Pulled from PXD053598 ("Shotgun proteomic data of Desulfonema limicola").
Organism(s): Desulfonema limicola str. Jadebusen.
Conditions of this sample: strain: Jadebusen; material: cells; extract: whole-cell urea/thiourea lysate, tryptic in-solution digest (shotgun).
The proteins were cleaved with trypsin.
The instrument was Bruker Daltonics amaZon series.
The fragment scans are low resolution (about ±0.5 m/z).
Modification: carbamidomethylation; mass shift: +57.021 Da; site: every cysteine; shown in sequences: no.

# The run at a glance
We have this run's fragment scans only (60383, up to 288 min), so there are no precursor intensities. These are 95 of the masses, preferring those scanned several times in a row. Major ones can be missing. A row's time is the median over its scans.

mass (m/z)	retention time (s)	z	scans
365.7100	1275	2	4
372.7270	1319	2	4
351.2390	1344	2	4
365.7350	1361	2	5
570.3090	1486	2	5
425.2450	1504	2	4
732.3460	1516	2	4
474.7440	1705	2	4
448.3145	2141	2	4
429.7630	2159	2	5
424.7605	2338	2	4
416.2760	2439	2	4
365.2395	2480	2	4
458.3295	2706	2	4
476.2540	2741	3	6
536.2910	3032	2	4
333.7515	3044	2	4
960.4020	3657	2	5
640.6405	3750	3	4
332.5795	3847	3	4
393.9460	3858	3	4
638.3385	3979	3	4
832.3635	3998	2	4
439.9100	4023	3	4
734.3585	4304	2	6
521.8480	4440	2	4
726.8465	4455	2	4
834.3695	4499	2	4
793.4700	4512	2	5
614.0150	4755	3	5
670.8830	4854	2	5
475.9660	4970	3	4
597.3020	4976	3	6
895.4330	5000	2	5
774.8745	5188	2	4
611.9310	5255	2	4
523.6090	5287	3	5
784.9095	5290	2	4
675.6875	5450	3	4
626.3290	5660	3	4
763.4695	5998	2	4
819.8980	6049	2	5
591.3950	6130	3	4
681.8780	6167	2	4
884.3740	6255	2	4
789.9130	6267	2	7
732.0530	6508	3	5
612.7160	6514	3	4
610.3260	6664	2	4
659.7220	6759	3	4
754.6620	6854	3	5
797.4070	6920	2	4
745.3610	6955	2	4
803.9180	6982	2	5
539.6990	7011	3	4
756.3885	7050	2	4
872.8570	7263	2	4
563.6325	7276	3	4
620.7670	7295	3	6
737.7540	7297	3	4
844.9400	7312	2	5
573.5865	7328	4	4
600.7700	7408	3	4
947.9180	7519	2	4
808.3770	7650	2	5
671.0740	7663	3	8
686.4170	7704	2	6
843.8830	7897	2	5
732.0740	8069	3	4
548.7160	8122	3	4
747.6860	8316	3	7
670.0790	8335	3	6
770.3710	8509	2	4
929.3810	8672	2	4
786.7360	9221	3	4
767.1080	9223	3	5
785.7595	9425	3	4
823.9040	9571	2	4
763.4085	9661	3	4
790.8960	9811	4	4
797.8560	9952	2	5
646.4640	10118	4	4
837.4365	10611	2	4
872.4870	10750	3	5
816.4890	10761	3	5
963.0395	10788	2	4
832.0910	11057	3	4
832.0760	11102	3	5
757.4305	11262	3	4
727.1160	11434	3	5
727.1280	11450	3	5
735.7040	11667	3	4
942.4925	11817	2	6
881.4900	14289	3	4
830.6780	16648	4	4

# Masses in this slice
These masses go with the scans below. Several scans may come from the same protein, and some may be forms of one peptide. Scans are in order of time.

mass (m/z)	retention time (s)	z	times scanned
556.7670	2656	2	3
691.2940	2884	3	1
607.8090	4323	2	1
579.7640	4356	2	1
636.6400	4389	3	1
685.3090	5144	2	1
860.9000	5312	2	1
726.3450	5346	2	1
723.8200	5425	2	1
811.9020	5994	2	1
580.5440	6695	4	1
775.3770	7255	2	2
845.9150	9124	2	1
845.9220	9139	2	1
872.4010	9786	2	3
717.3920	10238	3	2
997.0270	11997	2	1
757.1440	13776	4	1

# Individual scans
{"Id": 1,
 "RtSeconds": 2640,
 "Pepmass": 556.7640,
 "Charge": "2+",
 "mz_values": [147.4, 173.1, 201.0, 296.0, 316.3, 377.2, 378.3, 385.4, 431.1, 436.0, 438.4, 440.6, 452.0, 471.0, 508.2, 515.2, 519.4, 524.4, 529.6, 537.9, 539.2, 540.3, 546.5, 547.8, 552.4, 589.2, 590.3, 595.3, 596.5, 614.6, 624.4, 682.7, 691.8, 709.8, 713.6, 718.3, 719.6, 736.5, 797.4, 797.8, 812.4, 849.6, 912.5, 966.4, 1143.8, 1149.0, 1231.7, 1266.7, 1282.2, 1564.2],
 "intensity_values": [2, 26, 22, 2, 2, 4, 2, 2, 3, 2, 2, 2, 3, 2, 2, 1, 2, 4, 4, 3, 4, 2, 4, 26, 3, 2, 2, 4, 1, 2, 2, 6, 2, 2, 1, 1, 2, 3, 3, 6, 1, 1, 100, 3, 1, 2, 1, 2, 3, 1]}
Peak assignments: 377.2 -> y3, 524.4 -> y4, 595.3 -> y5, 797.4 -> y7, 912.5 -> y8, 201.0 -> b2, 316.3 -> b3, 431.1 -> b4, 589.2 -> b6, 736.5 -> b7, 966.4 -> b9, 173.1 -> a2, 547.8 -> p-H2O^2+
Peptide matches:
  TVDDSAFTEK	secure
Protein: Tmc redox complex, acidic cyctchrome c (tmcA, A0A975BC79)

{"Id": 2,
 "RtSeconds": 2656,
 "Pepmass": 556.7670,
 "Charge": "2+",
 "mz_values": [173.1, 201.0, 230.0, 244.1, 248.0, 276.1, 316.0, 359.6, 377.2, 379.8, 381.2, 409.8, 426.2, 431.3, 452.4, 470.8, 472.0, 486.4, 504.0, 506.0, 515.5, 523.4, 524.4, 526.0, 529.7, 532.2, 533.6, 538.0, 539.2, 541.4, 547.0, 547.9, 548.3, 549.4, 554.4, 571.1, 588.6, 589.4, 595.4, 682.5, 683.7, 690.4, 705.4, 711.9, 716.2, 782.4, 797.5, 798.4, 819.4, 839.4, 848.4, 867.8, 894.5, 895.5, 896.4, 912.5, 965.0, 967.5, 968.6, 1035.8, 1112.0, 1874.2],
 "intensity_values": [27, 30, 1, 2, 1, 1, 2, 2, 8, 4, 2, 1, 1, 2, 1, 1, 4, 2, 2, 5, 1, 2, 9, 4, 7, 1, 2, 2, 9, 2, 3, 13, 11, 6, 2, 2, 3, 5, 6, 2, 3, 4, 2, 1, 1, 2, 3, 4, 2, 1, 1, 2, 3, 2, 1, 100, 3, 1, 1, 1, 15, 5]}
Same precursor as scan 1 and at about the same time. Shared peaks include scan 1's b2, b4, b6, y3, y4, y5, y7 and y8.
Peak assignments: 377.2 -> y3, 524.4 -> y4, 595.4 -> y5, 682.5 -> y6, 797.5 -> y7, 912.5 -> y8, 201.0 -> b2, 431.3 -> b4, 589.4 -> b6, 894.5 -> y8-H2O, 173.1 -> a2, 547.9 -> p-H2O^2+
Peptide matches:
  TVDDSAFTEK	secure
Protein: Tmc redox complex, acidic cyctchrome c (tmcA, A0A975BC79)

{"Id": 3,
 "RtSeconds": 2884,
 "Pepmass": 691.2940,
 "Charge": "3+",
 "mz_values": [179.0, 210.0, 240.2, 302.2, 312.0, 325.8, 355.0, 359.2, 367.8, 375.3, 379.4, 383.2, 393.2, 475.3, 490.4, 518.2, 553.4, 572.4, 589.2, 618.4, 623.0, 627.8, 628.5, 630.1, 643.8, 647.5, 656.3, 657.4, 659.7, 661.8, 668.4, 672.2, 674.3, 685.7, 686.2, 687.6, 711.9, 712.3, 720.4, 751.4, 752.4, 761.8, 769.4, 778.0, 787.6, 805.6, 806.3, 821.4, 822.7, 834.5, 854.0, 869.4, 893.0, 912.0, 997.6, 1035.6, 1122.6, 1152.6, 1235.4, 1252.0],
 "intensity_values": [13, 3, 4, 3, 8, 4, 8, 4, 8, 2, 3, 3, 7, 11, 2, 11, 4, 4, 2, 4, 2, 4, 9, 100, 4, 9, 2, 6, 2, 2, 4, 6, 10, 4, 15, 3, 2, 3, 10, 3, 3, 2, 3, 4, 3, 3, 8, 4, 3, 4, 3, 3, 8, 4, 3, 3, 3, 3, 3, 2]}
Peak assignments: 518.2 -> y4, 1035.6 -> y9, 1122.6 -> y10, 854.0 -> y16^2+, 751.4 -> b7, 1152.6 -> b11, 778.0 -> b15^2+, 720.4 -> y6 or b14^2+
Peptide matches:
  HNNPCGAAQSDSLSDAYHK	secure
Protein: Bifunctional purine biosynthesis protein (purH, A0A975B8E9)

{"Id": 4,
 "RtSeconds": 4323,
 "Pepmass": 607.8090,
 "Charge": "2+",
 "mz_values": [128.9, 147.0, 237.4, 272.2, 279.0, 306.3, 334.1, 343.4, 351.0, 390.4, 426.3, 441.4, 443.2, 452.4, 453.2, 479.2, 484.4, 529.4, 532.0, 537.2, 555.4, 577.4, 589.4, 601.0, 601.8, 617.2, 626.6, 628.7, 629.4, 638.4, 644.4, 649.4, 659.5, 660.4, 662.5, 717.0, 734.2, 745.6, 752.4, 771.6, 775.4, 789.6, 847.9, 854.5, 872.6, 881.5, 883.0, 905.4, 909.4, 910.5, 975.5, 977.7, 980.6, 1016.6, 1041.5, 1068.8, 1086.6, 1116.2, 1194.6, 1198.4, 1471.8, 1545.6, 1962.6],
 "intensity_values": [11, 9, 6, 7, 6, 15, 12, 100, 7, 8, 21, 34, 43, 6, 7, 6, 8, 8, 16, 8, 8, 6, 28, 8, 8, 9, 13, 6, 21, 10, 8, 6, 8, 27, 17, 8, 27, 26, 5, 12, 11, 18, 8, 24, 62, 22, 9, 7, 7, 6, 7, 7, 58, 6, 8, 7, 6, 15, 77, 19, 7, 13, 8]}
Peak assignments: 147.0 -> y1, 343.4 -> y3, 589.4 -> y5, 660.4 -> y6, 789.6 -> y7, 975.5 -> y9, 426.3 -> b4, 555.4 -> b5, 626.6 -> b6, 872.6 -> b8, 1068.8 -> b10, 771.6 -> y7-H2O, 1086.6 -> y10-NH3, 537.2 -> b5-H2O, 854.5 -> b8-H2O, 745.6 -> a7
Peptide matches:
  [Gln->pyro-Glu]-QKGEEAFVPVK	secure
Protein: Stress response protein (dnl_33180, A0A975GH78)

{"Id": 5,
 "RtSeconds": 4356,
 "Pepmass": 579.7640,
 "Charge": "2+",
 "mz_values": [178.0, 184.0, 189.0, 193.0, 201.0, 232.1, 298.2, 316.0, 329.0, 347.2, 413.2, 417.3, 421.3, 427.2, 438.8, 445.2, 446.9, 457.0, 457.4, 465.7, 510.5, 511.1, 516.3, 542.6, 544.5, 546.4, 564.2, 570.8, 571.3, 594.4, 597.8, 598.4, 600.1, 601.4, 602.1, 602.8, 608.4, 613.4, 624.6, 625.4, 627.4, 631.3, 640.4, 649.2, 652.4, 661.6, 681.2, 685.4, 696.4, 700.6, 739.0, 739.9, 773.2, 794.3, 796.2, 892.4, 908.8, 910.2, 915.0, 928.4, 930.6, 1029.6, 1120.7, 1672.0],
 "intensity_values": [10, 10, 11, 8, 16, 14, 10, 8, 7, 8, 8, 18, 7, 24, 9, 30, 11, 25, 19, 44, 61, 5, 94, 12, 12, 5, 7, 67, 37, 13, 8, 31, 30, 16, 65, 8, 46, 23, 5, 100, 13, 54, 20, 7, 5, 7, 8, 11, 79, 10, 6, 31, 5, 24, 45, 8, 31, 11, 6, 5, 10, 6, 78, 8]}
Peak assignments: 232.1 -> y2, 347.2 -> y3, 510.5 -> y4, 625.4 -> y5, 696.4 -> y6, 930.6 -> y8, 465.7 -> y8^2+, 1029.6 -> y9, 316.0 -> b3, 649.2 -> b6, 457.0 -> y8-H2O^2+, 298.2 -> b3-H2O, 445.2 -> b4-H2O, 516.3 -> b5-H2O, 631.3 -> b6-H2O, 794.3 -> b7-H2O, 201.0 -> a2, 570.8 -> p-H2O^2+
Peptide matches:
  EVSFADYDGR	secure
Protein: Stress response protein (dnl_33180, A0A975GH78)

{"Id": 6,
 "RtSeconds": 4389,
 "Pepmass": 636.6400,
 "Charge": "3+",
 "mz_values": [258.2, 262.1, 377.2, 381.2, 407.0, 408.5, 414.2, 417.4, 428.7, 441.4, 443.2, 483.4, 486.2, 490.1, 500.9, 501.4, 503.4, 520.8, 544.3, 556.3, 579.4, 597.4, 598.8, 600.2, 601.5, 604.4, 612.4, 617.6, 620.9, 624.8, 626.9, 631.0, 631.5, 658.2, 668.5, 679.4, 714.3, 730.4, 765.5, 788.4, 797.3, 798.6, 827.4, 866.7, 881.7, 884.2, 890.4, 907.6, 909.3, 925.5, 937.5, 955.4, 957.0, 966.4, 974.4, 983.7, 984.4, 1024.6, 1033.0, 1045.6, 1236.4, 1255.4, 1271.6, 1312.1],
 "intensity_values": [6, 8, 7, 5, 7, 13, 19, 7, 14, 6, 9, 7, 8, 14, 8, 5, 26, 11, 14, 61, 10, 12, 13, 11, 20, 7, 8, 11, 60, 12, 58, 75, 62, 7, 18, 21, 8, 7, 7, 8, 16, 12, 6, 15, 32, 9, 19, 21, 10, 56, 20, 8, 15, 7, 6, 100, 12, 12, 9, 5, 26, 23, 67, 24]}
Peak assignments: 262.1 -> y2, 597.4 -> y5, 668.5 -> y6, 797.3 -> y7, 925.5 -> y8, 1024.6 -> y9, 679.4 -> y12^2+, 890.4 -> y16^2+, 827.4 -> b7, 443.2 -> b8^2+, 983.7 -> b9, 556.3 -> b10^2+, 620.9 -> b11^2+, 881.7 -> b16^2+, 579.4 -> y5-H2O, 483.4 -> b9-H2O^2+, 714.3 -> b6 or b13^2+, 631.0 -> p-H2O^3+
Peptide matches:
  KVGHEYLGVQEADGYDK	secure
Protein: Sulfurtransferase TusA-like domain-containing protein (dnl_49540, A0A975BC05)

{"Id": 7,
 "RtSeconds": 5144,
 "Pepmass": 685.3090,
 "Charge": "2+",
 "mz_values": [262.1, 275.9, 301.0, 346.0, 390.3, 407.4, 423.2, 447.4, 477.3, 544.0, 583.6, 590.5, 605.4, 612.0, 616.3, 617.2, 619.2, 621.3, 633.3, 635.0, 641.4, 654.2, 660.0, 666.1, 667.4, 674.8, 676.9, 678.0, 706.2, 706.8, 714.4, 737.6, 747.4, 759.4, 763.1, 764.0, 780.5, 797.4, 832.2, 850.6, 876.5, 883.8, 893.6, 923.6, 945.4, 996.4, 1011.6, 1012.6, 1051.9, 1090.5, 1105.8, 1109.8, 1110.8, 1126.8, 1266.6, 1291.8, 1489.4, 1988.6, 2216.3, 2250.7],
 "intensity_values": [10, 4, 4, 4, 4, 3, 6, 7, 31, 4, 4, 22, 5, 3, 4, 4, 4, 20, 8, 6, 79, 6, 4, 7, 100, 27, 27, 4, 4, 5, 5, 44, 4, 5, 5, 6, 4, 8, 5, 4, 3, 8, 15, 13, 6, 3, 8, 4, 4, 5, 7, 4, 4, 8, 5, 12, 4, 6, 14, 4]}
Peak assignments: 390.3 -> y3, 477.3 -> y4, 590.5 -> y5, 737.6 -> y6, 923.6 -> y7, 635.0 -> y10^2+, 262.1 -> b2, 447.4 -> b4, 633.3 -> b5, 780.5 -> b6, 893.6 -> b7, 616.3 -> b5-NH3, 876.5 -> b7-NH3, 605.4 -> a5
Peptide matches:
  TCGQWFISNTR	secure
Protein: CobQ/CobB/MinD/ParA nucleotide binding domain-containing protein (dnl_53020, A0A975GIX3)

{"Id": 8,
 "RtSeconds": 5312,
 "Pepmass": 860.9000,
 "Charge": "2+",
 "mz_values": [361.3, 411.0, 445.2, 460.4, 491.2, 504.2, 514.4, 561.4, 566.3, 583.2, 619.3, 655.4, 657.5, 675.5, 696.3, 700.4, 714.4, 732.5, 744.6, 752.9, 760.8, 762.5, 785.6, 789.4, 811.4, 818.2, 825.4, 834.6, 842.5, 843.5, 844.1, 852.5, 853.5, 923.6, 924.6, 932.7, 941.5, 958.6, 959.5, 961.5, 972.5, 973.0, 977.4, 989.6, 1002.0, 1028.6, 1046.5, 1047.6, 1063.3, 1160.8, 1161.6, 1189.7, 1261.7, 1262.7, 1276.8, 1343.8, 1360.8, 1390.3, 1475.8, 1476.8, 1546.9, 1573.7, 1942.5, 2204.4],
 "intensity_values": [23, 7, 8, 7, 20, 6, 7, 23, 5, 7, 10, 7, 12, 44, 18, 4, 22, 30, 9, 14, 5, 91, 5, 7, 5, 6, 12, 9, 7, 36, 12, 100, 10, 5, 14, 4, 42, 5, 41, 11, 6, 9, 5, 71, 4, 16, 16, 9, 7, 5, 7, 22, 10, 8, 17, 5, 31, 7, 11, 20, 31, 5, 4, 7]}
Peak assignments: 361.3 -> y3, 460.4 -> y4, 561.4 -> y5, 675.5 -> y6, 762.5 -> y7, 989.6 -> y9, 1189.7 -> y11, 1276.8 -> y12, 752.9 -> y14^2+, 445.2 -> b4, 619.3 -> b6, 732.5 -> b7, 959.5 -> b9, 1046.5 -> b10, 1160.8 -> b11, 1261.7 -> b12, 1360.8 -> b13, 1475.8 -> b14, 1546.9 -> b15, 657.5 -> y6-H2O, 972.5 -> y9-NH3, 514.4 -> b5-H2O, 714.4 -> b7-H2O, 842.5 -> b8-H2O, 843.5 -> b8-NH3, 941.5 -> b9-H2O, 1028.6 -> b10-H2O, 1343.8 -> b13-NH3, 504.2 -> a5, 1047.6 -> b10 isotope, 1262.7 -> b12 isotope
Peptide matches:
  SEDLSSIQVSNTVDAR	secure
Protein: Sulfurtransferase TusA-like domain-containing protein (dnl_49540, A0A975BC05)

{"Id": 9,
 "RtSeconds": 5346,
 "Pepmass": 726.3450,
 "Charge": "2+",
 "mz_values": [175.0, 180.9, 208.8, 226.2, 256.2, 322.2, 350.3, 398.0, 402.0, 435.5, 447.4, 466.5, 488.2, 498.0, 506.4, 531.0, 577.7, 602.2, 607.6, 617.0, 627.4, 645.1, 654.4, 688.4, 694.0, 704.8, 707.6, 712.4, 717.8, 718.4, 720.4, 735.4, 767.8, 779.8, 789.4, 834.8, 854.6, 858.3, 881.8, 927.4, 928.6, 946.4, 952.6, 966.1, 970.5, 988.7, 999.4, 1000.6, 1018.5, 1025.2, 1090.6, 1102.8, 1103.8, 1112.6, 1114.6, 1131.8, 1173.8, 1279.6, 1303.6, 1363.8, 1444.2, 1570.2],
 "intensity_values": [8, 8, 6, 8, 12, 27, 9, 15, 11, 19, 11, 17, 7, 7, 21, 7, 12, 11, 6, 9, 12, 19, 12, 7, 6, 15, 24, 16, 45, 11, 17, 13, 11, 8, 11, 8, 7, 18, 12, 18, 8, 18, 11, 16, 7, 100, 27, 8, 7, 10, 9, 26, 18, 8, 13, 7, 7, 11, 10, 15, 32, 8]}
Peak assignments: 435.5 -> y3, 506.4 -> y4, 577.7 -> y5, 988.7 -> y9, 1102.8 -> y10, 645.1 -> y12^2+, 350.3 -> b3, 946.4 -> b9, 688.4 -> y6-H2O, 607.6 -> y11-H2O^2+, 447.4 -> b4-NH3, 1112.6 -> b11-H2O, 322.2 -> a3 or y2, 1103.8 -> y10 isotope
Peptide matches:
  YGENPGQEAALFR	secure
Protein: Bifunctional purine biosynthesis protein (purH, A0A975B8E9)

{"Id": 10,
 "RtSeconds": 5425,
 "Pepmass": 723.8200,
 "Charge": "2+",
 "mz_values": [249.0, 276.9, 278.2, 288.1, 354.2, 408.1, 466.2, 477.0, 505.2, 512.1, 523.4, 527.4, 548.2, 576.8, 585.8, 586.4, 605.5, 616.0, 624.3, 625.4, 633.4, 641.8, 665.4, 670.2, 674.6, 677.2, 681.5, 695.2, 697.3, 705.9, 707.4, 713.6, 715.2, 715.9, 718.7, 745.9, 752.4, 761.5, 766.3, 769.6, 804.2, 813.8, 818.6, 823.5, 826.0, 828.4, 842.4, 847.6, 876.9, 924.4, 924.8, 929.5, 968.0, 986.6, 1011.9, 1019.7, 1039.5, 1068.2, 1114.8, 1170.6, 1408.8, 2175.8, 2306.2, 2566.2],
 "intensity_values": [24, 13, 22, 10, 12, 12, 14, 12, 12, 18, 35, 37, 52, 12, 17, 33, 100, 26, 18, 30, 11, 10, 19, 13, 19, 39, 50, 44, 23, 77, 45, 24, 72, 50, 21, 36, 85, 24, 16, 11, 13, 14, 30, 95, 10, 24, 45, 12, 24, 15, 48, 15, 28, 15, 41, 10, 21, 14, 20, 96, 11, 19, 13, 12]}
Peak assignments: 548.2 -> y5, 605.5 -> y6, 752.4 -> y7, 823.5 -> y8, 924.8 -> y9, 1039.5 -> y10, 1170.6 -> y11, 585.8 -> y11^2+, 408.1 -> b3, 523.4 -> b4, 624.3 -> b5, 695.2 -> b6, 842.4 -> b7, 986.6 -> b9, 1114.8 -> b10, 576.8 -> y11-H2O^2+, 505.2 -> b4-H2O, 249.0 -> a2, 715.2 -> p-H2O^2+
Peptide matches:
  FEMDTAFGSQADK	secure
Protein: Alginate export domain-containing protein (dnl_54760, A0A975GJJ1)

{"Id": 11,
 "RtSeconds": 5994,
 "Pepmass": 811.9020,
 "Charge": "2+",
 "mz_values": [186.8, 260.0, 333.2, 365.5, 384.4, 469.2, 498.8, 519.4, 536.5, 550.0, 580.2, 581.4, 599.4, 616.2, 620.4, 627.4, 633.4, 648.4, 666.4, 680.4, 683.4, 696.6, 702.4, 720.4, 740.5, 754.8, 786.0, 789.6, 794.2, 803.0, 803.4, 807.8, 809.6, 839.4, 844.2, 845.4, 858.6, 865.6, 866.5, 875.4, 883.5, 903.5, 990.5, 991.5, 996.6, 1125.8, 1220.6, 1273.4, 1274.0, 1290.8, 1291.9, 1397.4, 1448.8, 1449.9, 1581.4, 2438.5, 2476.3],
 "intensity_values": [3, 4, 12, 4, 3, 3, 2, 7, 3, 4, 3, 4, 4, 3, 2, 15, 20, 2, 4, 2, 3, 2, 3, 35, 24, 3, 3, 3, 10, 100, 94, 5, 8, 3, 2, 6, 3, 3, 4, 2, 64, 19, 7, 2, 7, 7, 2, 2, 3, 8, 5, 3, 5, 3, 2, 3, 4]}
Peak assignments: 333.2 -> y3, 519.4 -> y5, 633.4 -> y6, 720.4 -> y7, 883.5 -> y8, 996.6 -> y9, 498.8 -> y9^2+, 627.4 -> b6, 740.5 -> b7, 903.5 -> b8, 990.5 -> b9, 1290.8 -> b12, 702.4 -> y7-H2O, 865.6 -> y8-H2O, 866.5 -> y8-NH3, 1220.6 -> y11-H2O, 599.4 -> a6, 803.0 -> p-H2O^2+, 991.5 -> b9 isotope, 1291.9 -> b12 isotope
Peptide matches:
  VGEVLEIYSNDAGTR	secure
Protein: Sulfurtransferase TusA-like domain-containing protein (dnl_49540, A0A975BC05)

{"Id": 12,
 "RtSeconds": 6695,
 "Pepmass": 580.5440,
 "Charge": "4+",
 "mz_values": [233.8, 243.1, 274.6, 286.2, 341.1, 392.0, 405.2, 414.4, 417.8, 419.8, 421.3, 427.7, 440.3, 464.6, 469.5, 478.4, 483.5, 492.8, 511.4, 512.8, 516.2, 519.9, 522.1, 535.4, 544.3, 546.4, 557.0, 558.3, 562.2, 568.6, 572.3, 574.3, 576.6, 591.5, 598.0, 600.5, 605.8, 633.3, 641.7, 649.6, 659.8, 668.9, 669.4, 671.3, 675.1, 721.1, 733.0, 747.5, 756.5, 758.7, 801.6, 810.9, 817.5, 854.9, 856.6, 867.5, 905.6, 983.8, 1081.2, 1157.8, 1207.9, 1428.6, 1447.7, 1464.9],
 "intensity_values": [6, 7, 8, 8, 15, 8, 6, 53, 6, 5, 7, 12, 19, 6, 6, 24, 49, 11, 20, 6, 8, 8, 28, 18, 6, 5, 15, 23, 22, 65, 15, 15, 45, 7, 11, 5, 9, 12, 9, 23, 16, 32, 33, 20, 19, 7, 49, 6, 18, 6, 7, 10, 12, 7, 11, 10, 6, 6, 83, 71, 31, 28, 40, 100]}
Peak assignments: 421.3 -> y3, 558.3 -> y4, 801.6 -> y6, 511.4 -> y8^2+, 1207.9 -> y10, 668.9 -> y11^2+, 1464.9 -> y12, 733.0 -> y12^2+, 522.1 -> y13^3+, 810.9 -> y14^2+, 867.5 -> y15^2+, 633.3 -> y16^3+, 756.5 -> b7, 983.8 -> b9, 557.0 -> b10^2+, 817.5 -> b15^2+, 405.2 -> b4-H2O
Peptide matches:
  VGHEYLGVQEADGYDKHFVR	secure
Protein: Sulfurtransferase TusA-like domain-containing protein (dnl_49540, A0A975BC05)

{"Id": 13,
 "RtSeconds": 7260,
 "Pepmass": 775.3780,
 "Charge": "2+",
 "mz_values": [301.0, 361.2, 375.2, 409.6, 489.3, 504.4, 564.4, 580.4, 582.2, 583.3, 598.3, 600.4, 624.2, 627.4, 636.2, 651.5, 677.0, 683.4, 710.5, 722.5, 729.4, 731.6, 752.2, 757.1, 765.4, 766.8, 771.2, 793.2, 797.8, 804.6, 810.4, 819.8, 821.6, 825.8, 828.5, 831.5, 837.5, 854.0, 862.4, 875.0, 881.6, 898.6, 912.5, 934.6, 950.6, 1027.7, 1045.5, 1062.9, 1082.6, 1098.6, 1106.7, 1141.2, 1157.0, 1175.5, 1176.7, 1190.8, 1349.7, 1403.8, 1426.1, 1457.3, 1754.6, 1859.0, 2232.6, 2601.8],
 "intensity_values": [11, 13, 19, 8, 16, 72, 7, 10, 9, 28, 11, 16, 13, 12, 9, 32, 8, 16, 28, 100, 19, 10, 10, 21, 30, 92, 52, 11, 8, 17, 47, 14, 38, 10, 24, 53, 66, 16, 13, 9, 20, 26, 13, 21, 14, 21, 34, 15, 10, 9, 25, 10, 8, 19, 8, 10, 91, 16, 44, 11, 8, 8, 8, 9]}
Peak assignments: 375.2 -> y3, 504.4 -> y4, 651.5 -> y5, 722.5 -> y6, 821.6 -> y7, 934.6 -> y8, 1106.7 -> y10, 1349.7 -> y12, 729.4 -> b7, 828.5 -> b8, 1403.8 -> b13, 598.3 -> b6-H2O, 810.4 -> b8-H2O, 881.6 -> b9-H2O, 766.8 -> p-H2O^2+
Peptide matches:
  SLNEGDLVAFEVEK	secure
Protein: Major cold shock protein (cspA2, A0A975GGD3)

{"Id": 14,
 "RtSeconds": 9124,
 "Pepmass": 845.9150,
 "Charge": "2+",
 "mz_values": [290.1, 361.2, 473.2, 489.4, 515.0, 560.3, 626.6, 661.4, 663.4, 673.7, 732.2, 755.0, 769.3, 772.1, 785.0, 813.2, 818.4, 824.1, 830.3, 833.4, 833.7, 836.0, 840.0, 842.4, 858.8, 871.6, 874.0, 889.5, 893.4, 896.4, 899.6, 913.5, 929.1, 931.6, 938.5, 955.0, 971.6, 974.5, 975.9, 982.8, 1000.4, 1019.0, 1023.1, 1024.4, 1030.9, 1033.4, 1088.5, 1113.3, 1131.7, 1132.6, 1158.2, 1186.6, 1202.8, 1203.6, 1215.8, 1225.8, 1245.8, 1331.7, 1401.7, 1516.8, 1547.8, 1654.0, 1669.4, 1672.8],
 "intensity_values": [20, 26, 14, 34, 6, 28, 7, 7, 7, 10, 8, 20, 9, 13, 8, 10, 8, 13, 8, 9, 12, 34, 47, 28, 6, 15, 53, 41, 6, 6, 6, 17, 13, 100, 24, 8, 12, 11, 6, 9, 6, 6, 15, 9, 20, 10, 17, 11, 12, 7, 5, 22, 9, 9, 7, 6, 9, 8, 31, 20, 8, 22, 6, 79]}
Peak assignments: 290.1 -> y2, 361.2 -> y3, 489.4 -> y4, 560.3 -> y5, 673.7 -> y6, 931.6 -> y8, 1331.7 -> y12, 661.4 -> b6, 889.5 -> b8, 1131.7 -> b10, 1202.8 -> b11, 1401.7 -> b13, 1516.8 -> b14, 913.5 -> y8-H2O, 871.6 -> b8-H2O, 1000.4 -> b9-H2O, 1132.6 -> b10 isotope
Peptide matches:
  EVMSTLVEEIAQADR	secure
Protein: NADH-quinone oxidoreductase (dnl_18600, A0A975GFR6)

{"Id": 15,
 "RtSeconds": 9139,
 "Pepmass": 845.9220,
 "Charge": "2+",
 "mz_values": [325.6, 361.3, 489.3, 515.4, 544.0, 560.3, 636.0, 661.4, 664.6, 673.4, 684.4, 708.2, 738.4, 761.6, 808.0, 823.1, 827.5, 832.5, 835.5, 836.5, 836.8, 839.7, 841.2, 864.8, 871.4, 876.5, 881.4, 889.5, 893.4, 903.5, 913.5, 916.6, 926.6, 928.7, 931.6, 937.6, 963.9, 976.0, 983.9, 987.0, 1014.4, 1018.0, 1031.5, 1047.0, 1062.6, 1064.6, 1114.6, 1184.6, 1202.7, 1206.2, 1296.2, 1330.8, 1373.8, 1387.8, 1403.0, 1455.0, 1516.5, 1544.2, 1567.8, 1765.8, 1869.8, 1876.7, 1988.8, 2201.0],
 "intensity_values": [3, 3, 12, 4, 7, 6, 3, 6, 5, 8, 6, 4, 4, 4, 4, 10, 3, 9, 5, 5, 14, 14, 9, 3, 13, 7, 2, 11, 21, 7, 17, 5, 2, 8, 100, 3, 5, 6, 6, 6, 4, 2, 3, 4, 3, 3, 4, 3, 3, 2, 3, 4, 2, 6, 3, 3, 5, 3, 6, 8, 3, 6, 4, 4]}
The same precursor as scan 14 and at about the same time. Recurring here: scan 14's b6, b8, b11, y3, y4, y5, y6 and y8.
Peak assignments: 361.3 -> y3, 489.3 -> y4, 560.3 -> y5, 673.4 -> y6, 931.6 -> y8, 661.4 -> b6, 889.5 -> b8, 1202.7 -> b11, 1330.8 -> b12, 913.5 -> y8-H2O, 871.4 -> b8-H2O, 1114.6 -> b10-NH3, 1184.6 -> b11-H2O, 1373.8 -> a13, 836.8 -> p-H2O^2+
Peptide matches:
  EVMSTLVEEIAQADR	secure
Protein: NADH-quinone oxidoreductase (dnl_18600, A0A975GFR6)

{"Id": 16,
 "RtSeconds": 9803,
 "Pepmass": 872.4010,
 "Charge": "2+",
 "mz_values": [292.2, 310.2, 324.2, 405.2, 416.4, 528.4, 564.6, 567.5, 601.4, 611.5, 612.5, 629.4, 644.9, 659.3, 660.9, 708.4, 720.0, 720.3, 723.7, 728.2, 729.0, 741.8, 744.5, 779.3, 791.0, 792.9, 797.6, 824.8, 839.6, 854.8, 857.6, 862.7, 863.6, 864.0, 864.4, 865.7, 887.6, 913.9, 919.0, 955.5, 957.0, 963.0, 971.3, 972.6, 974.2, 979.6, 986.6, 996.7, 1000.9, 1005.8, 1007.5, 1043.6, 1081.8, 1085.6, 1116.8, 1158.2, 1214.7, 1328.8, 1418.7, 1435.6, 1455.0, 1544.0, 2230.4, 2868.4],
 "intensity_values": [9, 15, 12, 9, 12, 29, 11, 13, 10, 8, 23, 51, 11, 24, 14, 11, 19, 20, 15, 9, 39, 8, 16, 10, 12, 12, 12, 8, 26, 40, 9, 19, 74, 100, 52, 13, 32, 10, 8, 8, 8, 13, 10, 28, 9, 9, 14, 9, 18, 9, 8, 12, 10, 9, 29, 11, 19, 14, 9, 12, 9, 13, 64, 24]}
Peak assignments: 310.2 -> y2, 528.4 -> y4, 659.3 -> y5, 887.6 -> y7, 1000.9 -> y8, 1214.7 -> y10, 1328.8 -> y11, 729.0 -> y12^2+, 416.4 -> b3, 629.4 -> b5, 744.5 -> b6, 857.6 -> b7, 972.6 -> b8, 1085.6 -> b9, 292.2 -> y2-H2O, 720.0 -> y12-H2O^2+, 611.5 -> b5-H2O, 612.5 -> b5-NH3, 839.6 -> b7-H2O, 955.5 -> b8-NH3, 601.4 -> a5, 863.6 -> p-H2O^2+
Peptide matches:
  WTQNVDLDIMAFYK	secure
Protein: Stress response protein (dnl_33180, A0A975GH78)

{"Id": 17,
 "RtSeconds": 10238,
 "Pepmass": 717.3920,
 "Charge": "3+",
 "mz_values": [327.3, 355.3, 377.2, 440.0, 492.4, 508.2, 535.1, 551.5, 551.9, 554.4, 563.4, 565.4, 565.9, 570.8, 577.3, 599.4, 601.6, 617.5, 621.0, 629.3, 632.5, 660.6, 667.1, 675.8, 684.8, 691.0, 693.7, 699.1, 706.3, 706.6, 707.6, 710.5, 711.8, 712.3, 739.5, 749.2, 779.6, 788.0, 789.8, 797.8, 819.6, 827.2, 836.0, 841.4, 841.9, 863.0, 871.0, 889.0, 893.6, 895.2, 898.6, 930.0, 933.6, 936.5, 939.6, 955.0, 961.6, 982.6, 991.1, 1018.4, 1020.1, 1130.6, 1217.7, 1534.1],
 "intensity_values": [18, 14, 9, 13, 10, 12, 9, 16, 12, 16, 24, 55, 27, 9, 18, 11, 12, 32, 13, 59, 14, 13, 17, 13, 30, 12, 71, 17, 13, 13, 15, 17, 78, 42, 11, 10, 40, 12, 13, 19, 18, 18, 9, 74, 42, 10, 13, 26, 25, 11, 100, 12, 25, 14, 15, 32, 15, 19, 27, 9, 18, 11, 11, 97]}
Peak assignments: 377.2 -> y3, 577.3 -> y5, 706.6 -> y6, 819.6 -> y7, 933.6 -> y8, 565.4 -> y10^2+, 629.3 -> y11^2+, 693.7 -> y12^2+, 1534.1 -> y13, 841.4 -> y14^2+, 898.6 -> y15^2+, 955.0 -> y16^2+, 355.3 -> b4, 617.5 -> b6, 893.6 -> b8, 1217.7 -> b11, 327.3 -> a4, 599.4 -> b6-H2O or y15^3+, 711.8 -> p-H2O^3+
Peptide matches:
  LGALDFFEKPVNLESLTEK	secure
Protein: Two component system response regulator (dnl_53200, A0A975GJD0)

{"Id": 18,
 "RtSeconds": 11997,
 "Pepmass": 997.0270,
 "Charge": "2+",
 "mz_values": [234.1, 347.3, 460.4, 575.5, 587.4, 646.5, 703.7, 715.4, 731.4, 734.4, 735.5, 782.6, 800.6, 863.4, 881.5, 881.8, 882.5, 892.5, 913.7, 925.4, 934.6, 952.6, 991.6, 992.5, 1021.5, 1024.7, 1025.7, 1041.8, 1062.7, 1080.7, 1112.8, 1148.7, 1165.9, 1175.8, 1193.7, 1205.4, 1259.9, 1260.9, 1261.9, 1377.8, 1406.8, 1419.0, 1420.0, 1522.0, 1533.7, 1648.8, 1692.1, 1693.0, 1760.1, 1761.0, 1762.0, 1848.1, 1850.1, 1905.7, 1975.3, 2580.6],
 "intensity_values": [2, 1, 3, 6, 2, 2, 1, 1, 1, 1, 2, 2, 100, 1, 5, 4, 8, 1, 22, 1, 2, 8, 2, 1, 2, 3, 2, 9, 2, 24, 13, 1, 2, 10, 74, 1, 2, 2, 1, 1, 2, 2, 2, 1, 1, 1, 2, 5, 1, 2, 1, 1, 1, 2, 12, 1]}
Peak assignments: 460.4 -> y4, 575.5 -> y5, 703.7 -> y7, 800.6 -> y8, 913.7 -> y9, 1041.8 -> y10, 1112.8 -> y11, 1259.9 -> y12, 1692.1 -> y16, 587.4 -> b6, 881.5 -> b8, 952.6 -> b9, 1080.7 -> b10, 1193.7 -> b11, 1419.0 -> b14, 1760.1 -> b17, 1024.7 -> y10-NH3, 934.6 -> b9-H2O, 1062.7 -> b10-H2O, 1175.8 -> b11-H2O, 1025.7 -> y10-NH3 isotope, 1260.9 -> y12 isotope, 1420.0 -> b14 isotope
Peptide matches:
  VMALGDFFAQIPGADILSK	secure
Protein: Stress response protein (dnl_33180, A0A975GH78)

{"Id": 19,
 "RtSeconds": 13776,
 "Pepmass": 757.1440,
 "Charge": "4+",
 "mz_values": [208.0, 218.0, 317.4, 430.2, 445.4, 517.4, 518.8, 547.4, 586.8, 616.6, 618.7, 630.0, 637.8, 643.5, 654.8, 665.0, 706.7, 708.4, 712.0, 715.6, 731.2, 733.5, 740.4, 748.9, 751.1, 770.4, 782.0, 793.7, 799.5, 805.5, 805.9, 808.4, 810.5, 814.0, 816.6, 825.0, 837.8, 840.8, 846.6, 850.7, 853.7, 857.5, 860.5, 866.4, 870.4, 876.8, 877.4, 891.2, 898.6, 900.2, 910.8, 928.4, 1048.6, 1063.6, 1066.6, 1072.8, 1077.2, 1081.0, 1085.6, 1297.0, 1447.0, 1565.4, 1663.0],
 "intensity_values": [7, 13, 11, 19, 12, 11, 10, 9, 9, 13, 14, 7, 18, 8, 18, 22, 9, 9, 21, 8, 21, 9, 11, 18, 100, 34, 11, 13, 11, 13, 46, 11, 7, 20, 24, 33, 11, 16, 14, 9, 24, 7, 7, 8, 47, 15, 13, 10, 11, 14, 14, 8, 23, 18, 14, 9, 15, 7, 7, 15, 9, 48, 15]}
Peak assignments: no ion series assigned
Peptide matches: not identified

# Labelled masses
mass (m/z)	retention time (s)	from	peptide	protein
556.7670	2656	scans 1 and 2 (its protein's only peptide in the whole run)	TVDDSAFTEK	tmcA (rests on one peptide)
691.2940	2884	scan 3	HNNPCGAAQSDSLSDAYHK	purH
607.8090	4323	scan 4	[Gln->pyro-Glu]-QKGEEAFVPVK	Stress response protein (A0A975GH78)
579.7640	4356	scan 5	EVSFADYDGR	Stress response protein (A0A975GH78)
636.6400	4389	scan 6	KVGHEYLGVQEADGYDK	Sulfurtransferase TusA-like domain-containing protein (A0A975BC05)
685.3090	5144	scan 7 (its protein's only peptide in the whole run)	TCGQWFISNTR	CobQ/CobB/MinD/ParA nucleotide binding domain-containing protein (A0A975GIX3) (rests on one peptide)
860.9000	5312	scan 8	SEDLSSIQVSNTVDAR	Sulfurtransferase TusA-like domain-containing protein (A0A975BC05)
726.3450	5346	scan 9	YGENPGQEAALFR	purH
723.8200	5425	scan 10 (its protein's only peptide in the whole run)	FEMDTAFGSQADK	Alginate export domain-containing protein (A0A975GJJ1) (rests on one peptide)
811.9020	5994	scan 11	VGEVLEIYSNDAGTR	Sulfurtransferase TusA-like domain-containing protein (A0A975BC05)
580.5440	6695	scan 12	VGHEYLGVQEADGYDKHFVR	Sulfurtransferase TusA-like domain-containing protein (A0A975BC05)
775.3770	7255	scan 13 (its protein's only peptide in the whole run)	SLNEGDLVAFEVEK	cspA2 (rests on one peptide)
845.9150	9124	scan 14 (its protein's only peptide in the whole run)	EVMSTLVEEIAQADR	NADH-quinone oxidoreductase (A0A975GFR6) (rests on one peptide)
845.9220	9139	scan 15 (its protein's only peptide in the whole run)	EVMSTLVEEIAQADR	NADH-quinone oxidoreductase (A0A975GFR6) (rests on one peptide)
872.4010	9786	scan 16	WTQNVDLDIMAFYK	Stress response protein (A0A975GH78)
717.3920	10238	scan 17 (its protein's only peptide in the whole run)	LGALDFFEKPVNLESLTEK	Two component system response regulator (A0A975GJD0) (rests on one peptide)
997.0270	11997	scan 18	VMALGDFFAQIPGADILSK	Stress response protein (A0A975GH78)
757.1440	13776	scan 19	unlabelled	-

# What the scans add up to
- Scans 3 and 9: 2 peptides of Bifunctional purine biosynthesis protein (purH, A0A975B8E9). These scans cover residues 52-64 and 126-144 of its 416 residues.
- Scans 4, 5, 16 and 18: 4 peptides of Stress response protein (dnl_33180, A0A975GH78). These scans cover residues 12-22, 30-43, 116-125 and 170-188 of its 188 residues.
- Scans 6, 8, 11 and 12: 4 peptides of Sulfurtransferase TusA-like domain-containing protein (dnl_49540, A0A975BC05). These scans cover residues 2-17, 37-51 and 60-80 of its 83 residues.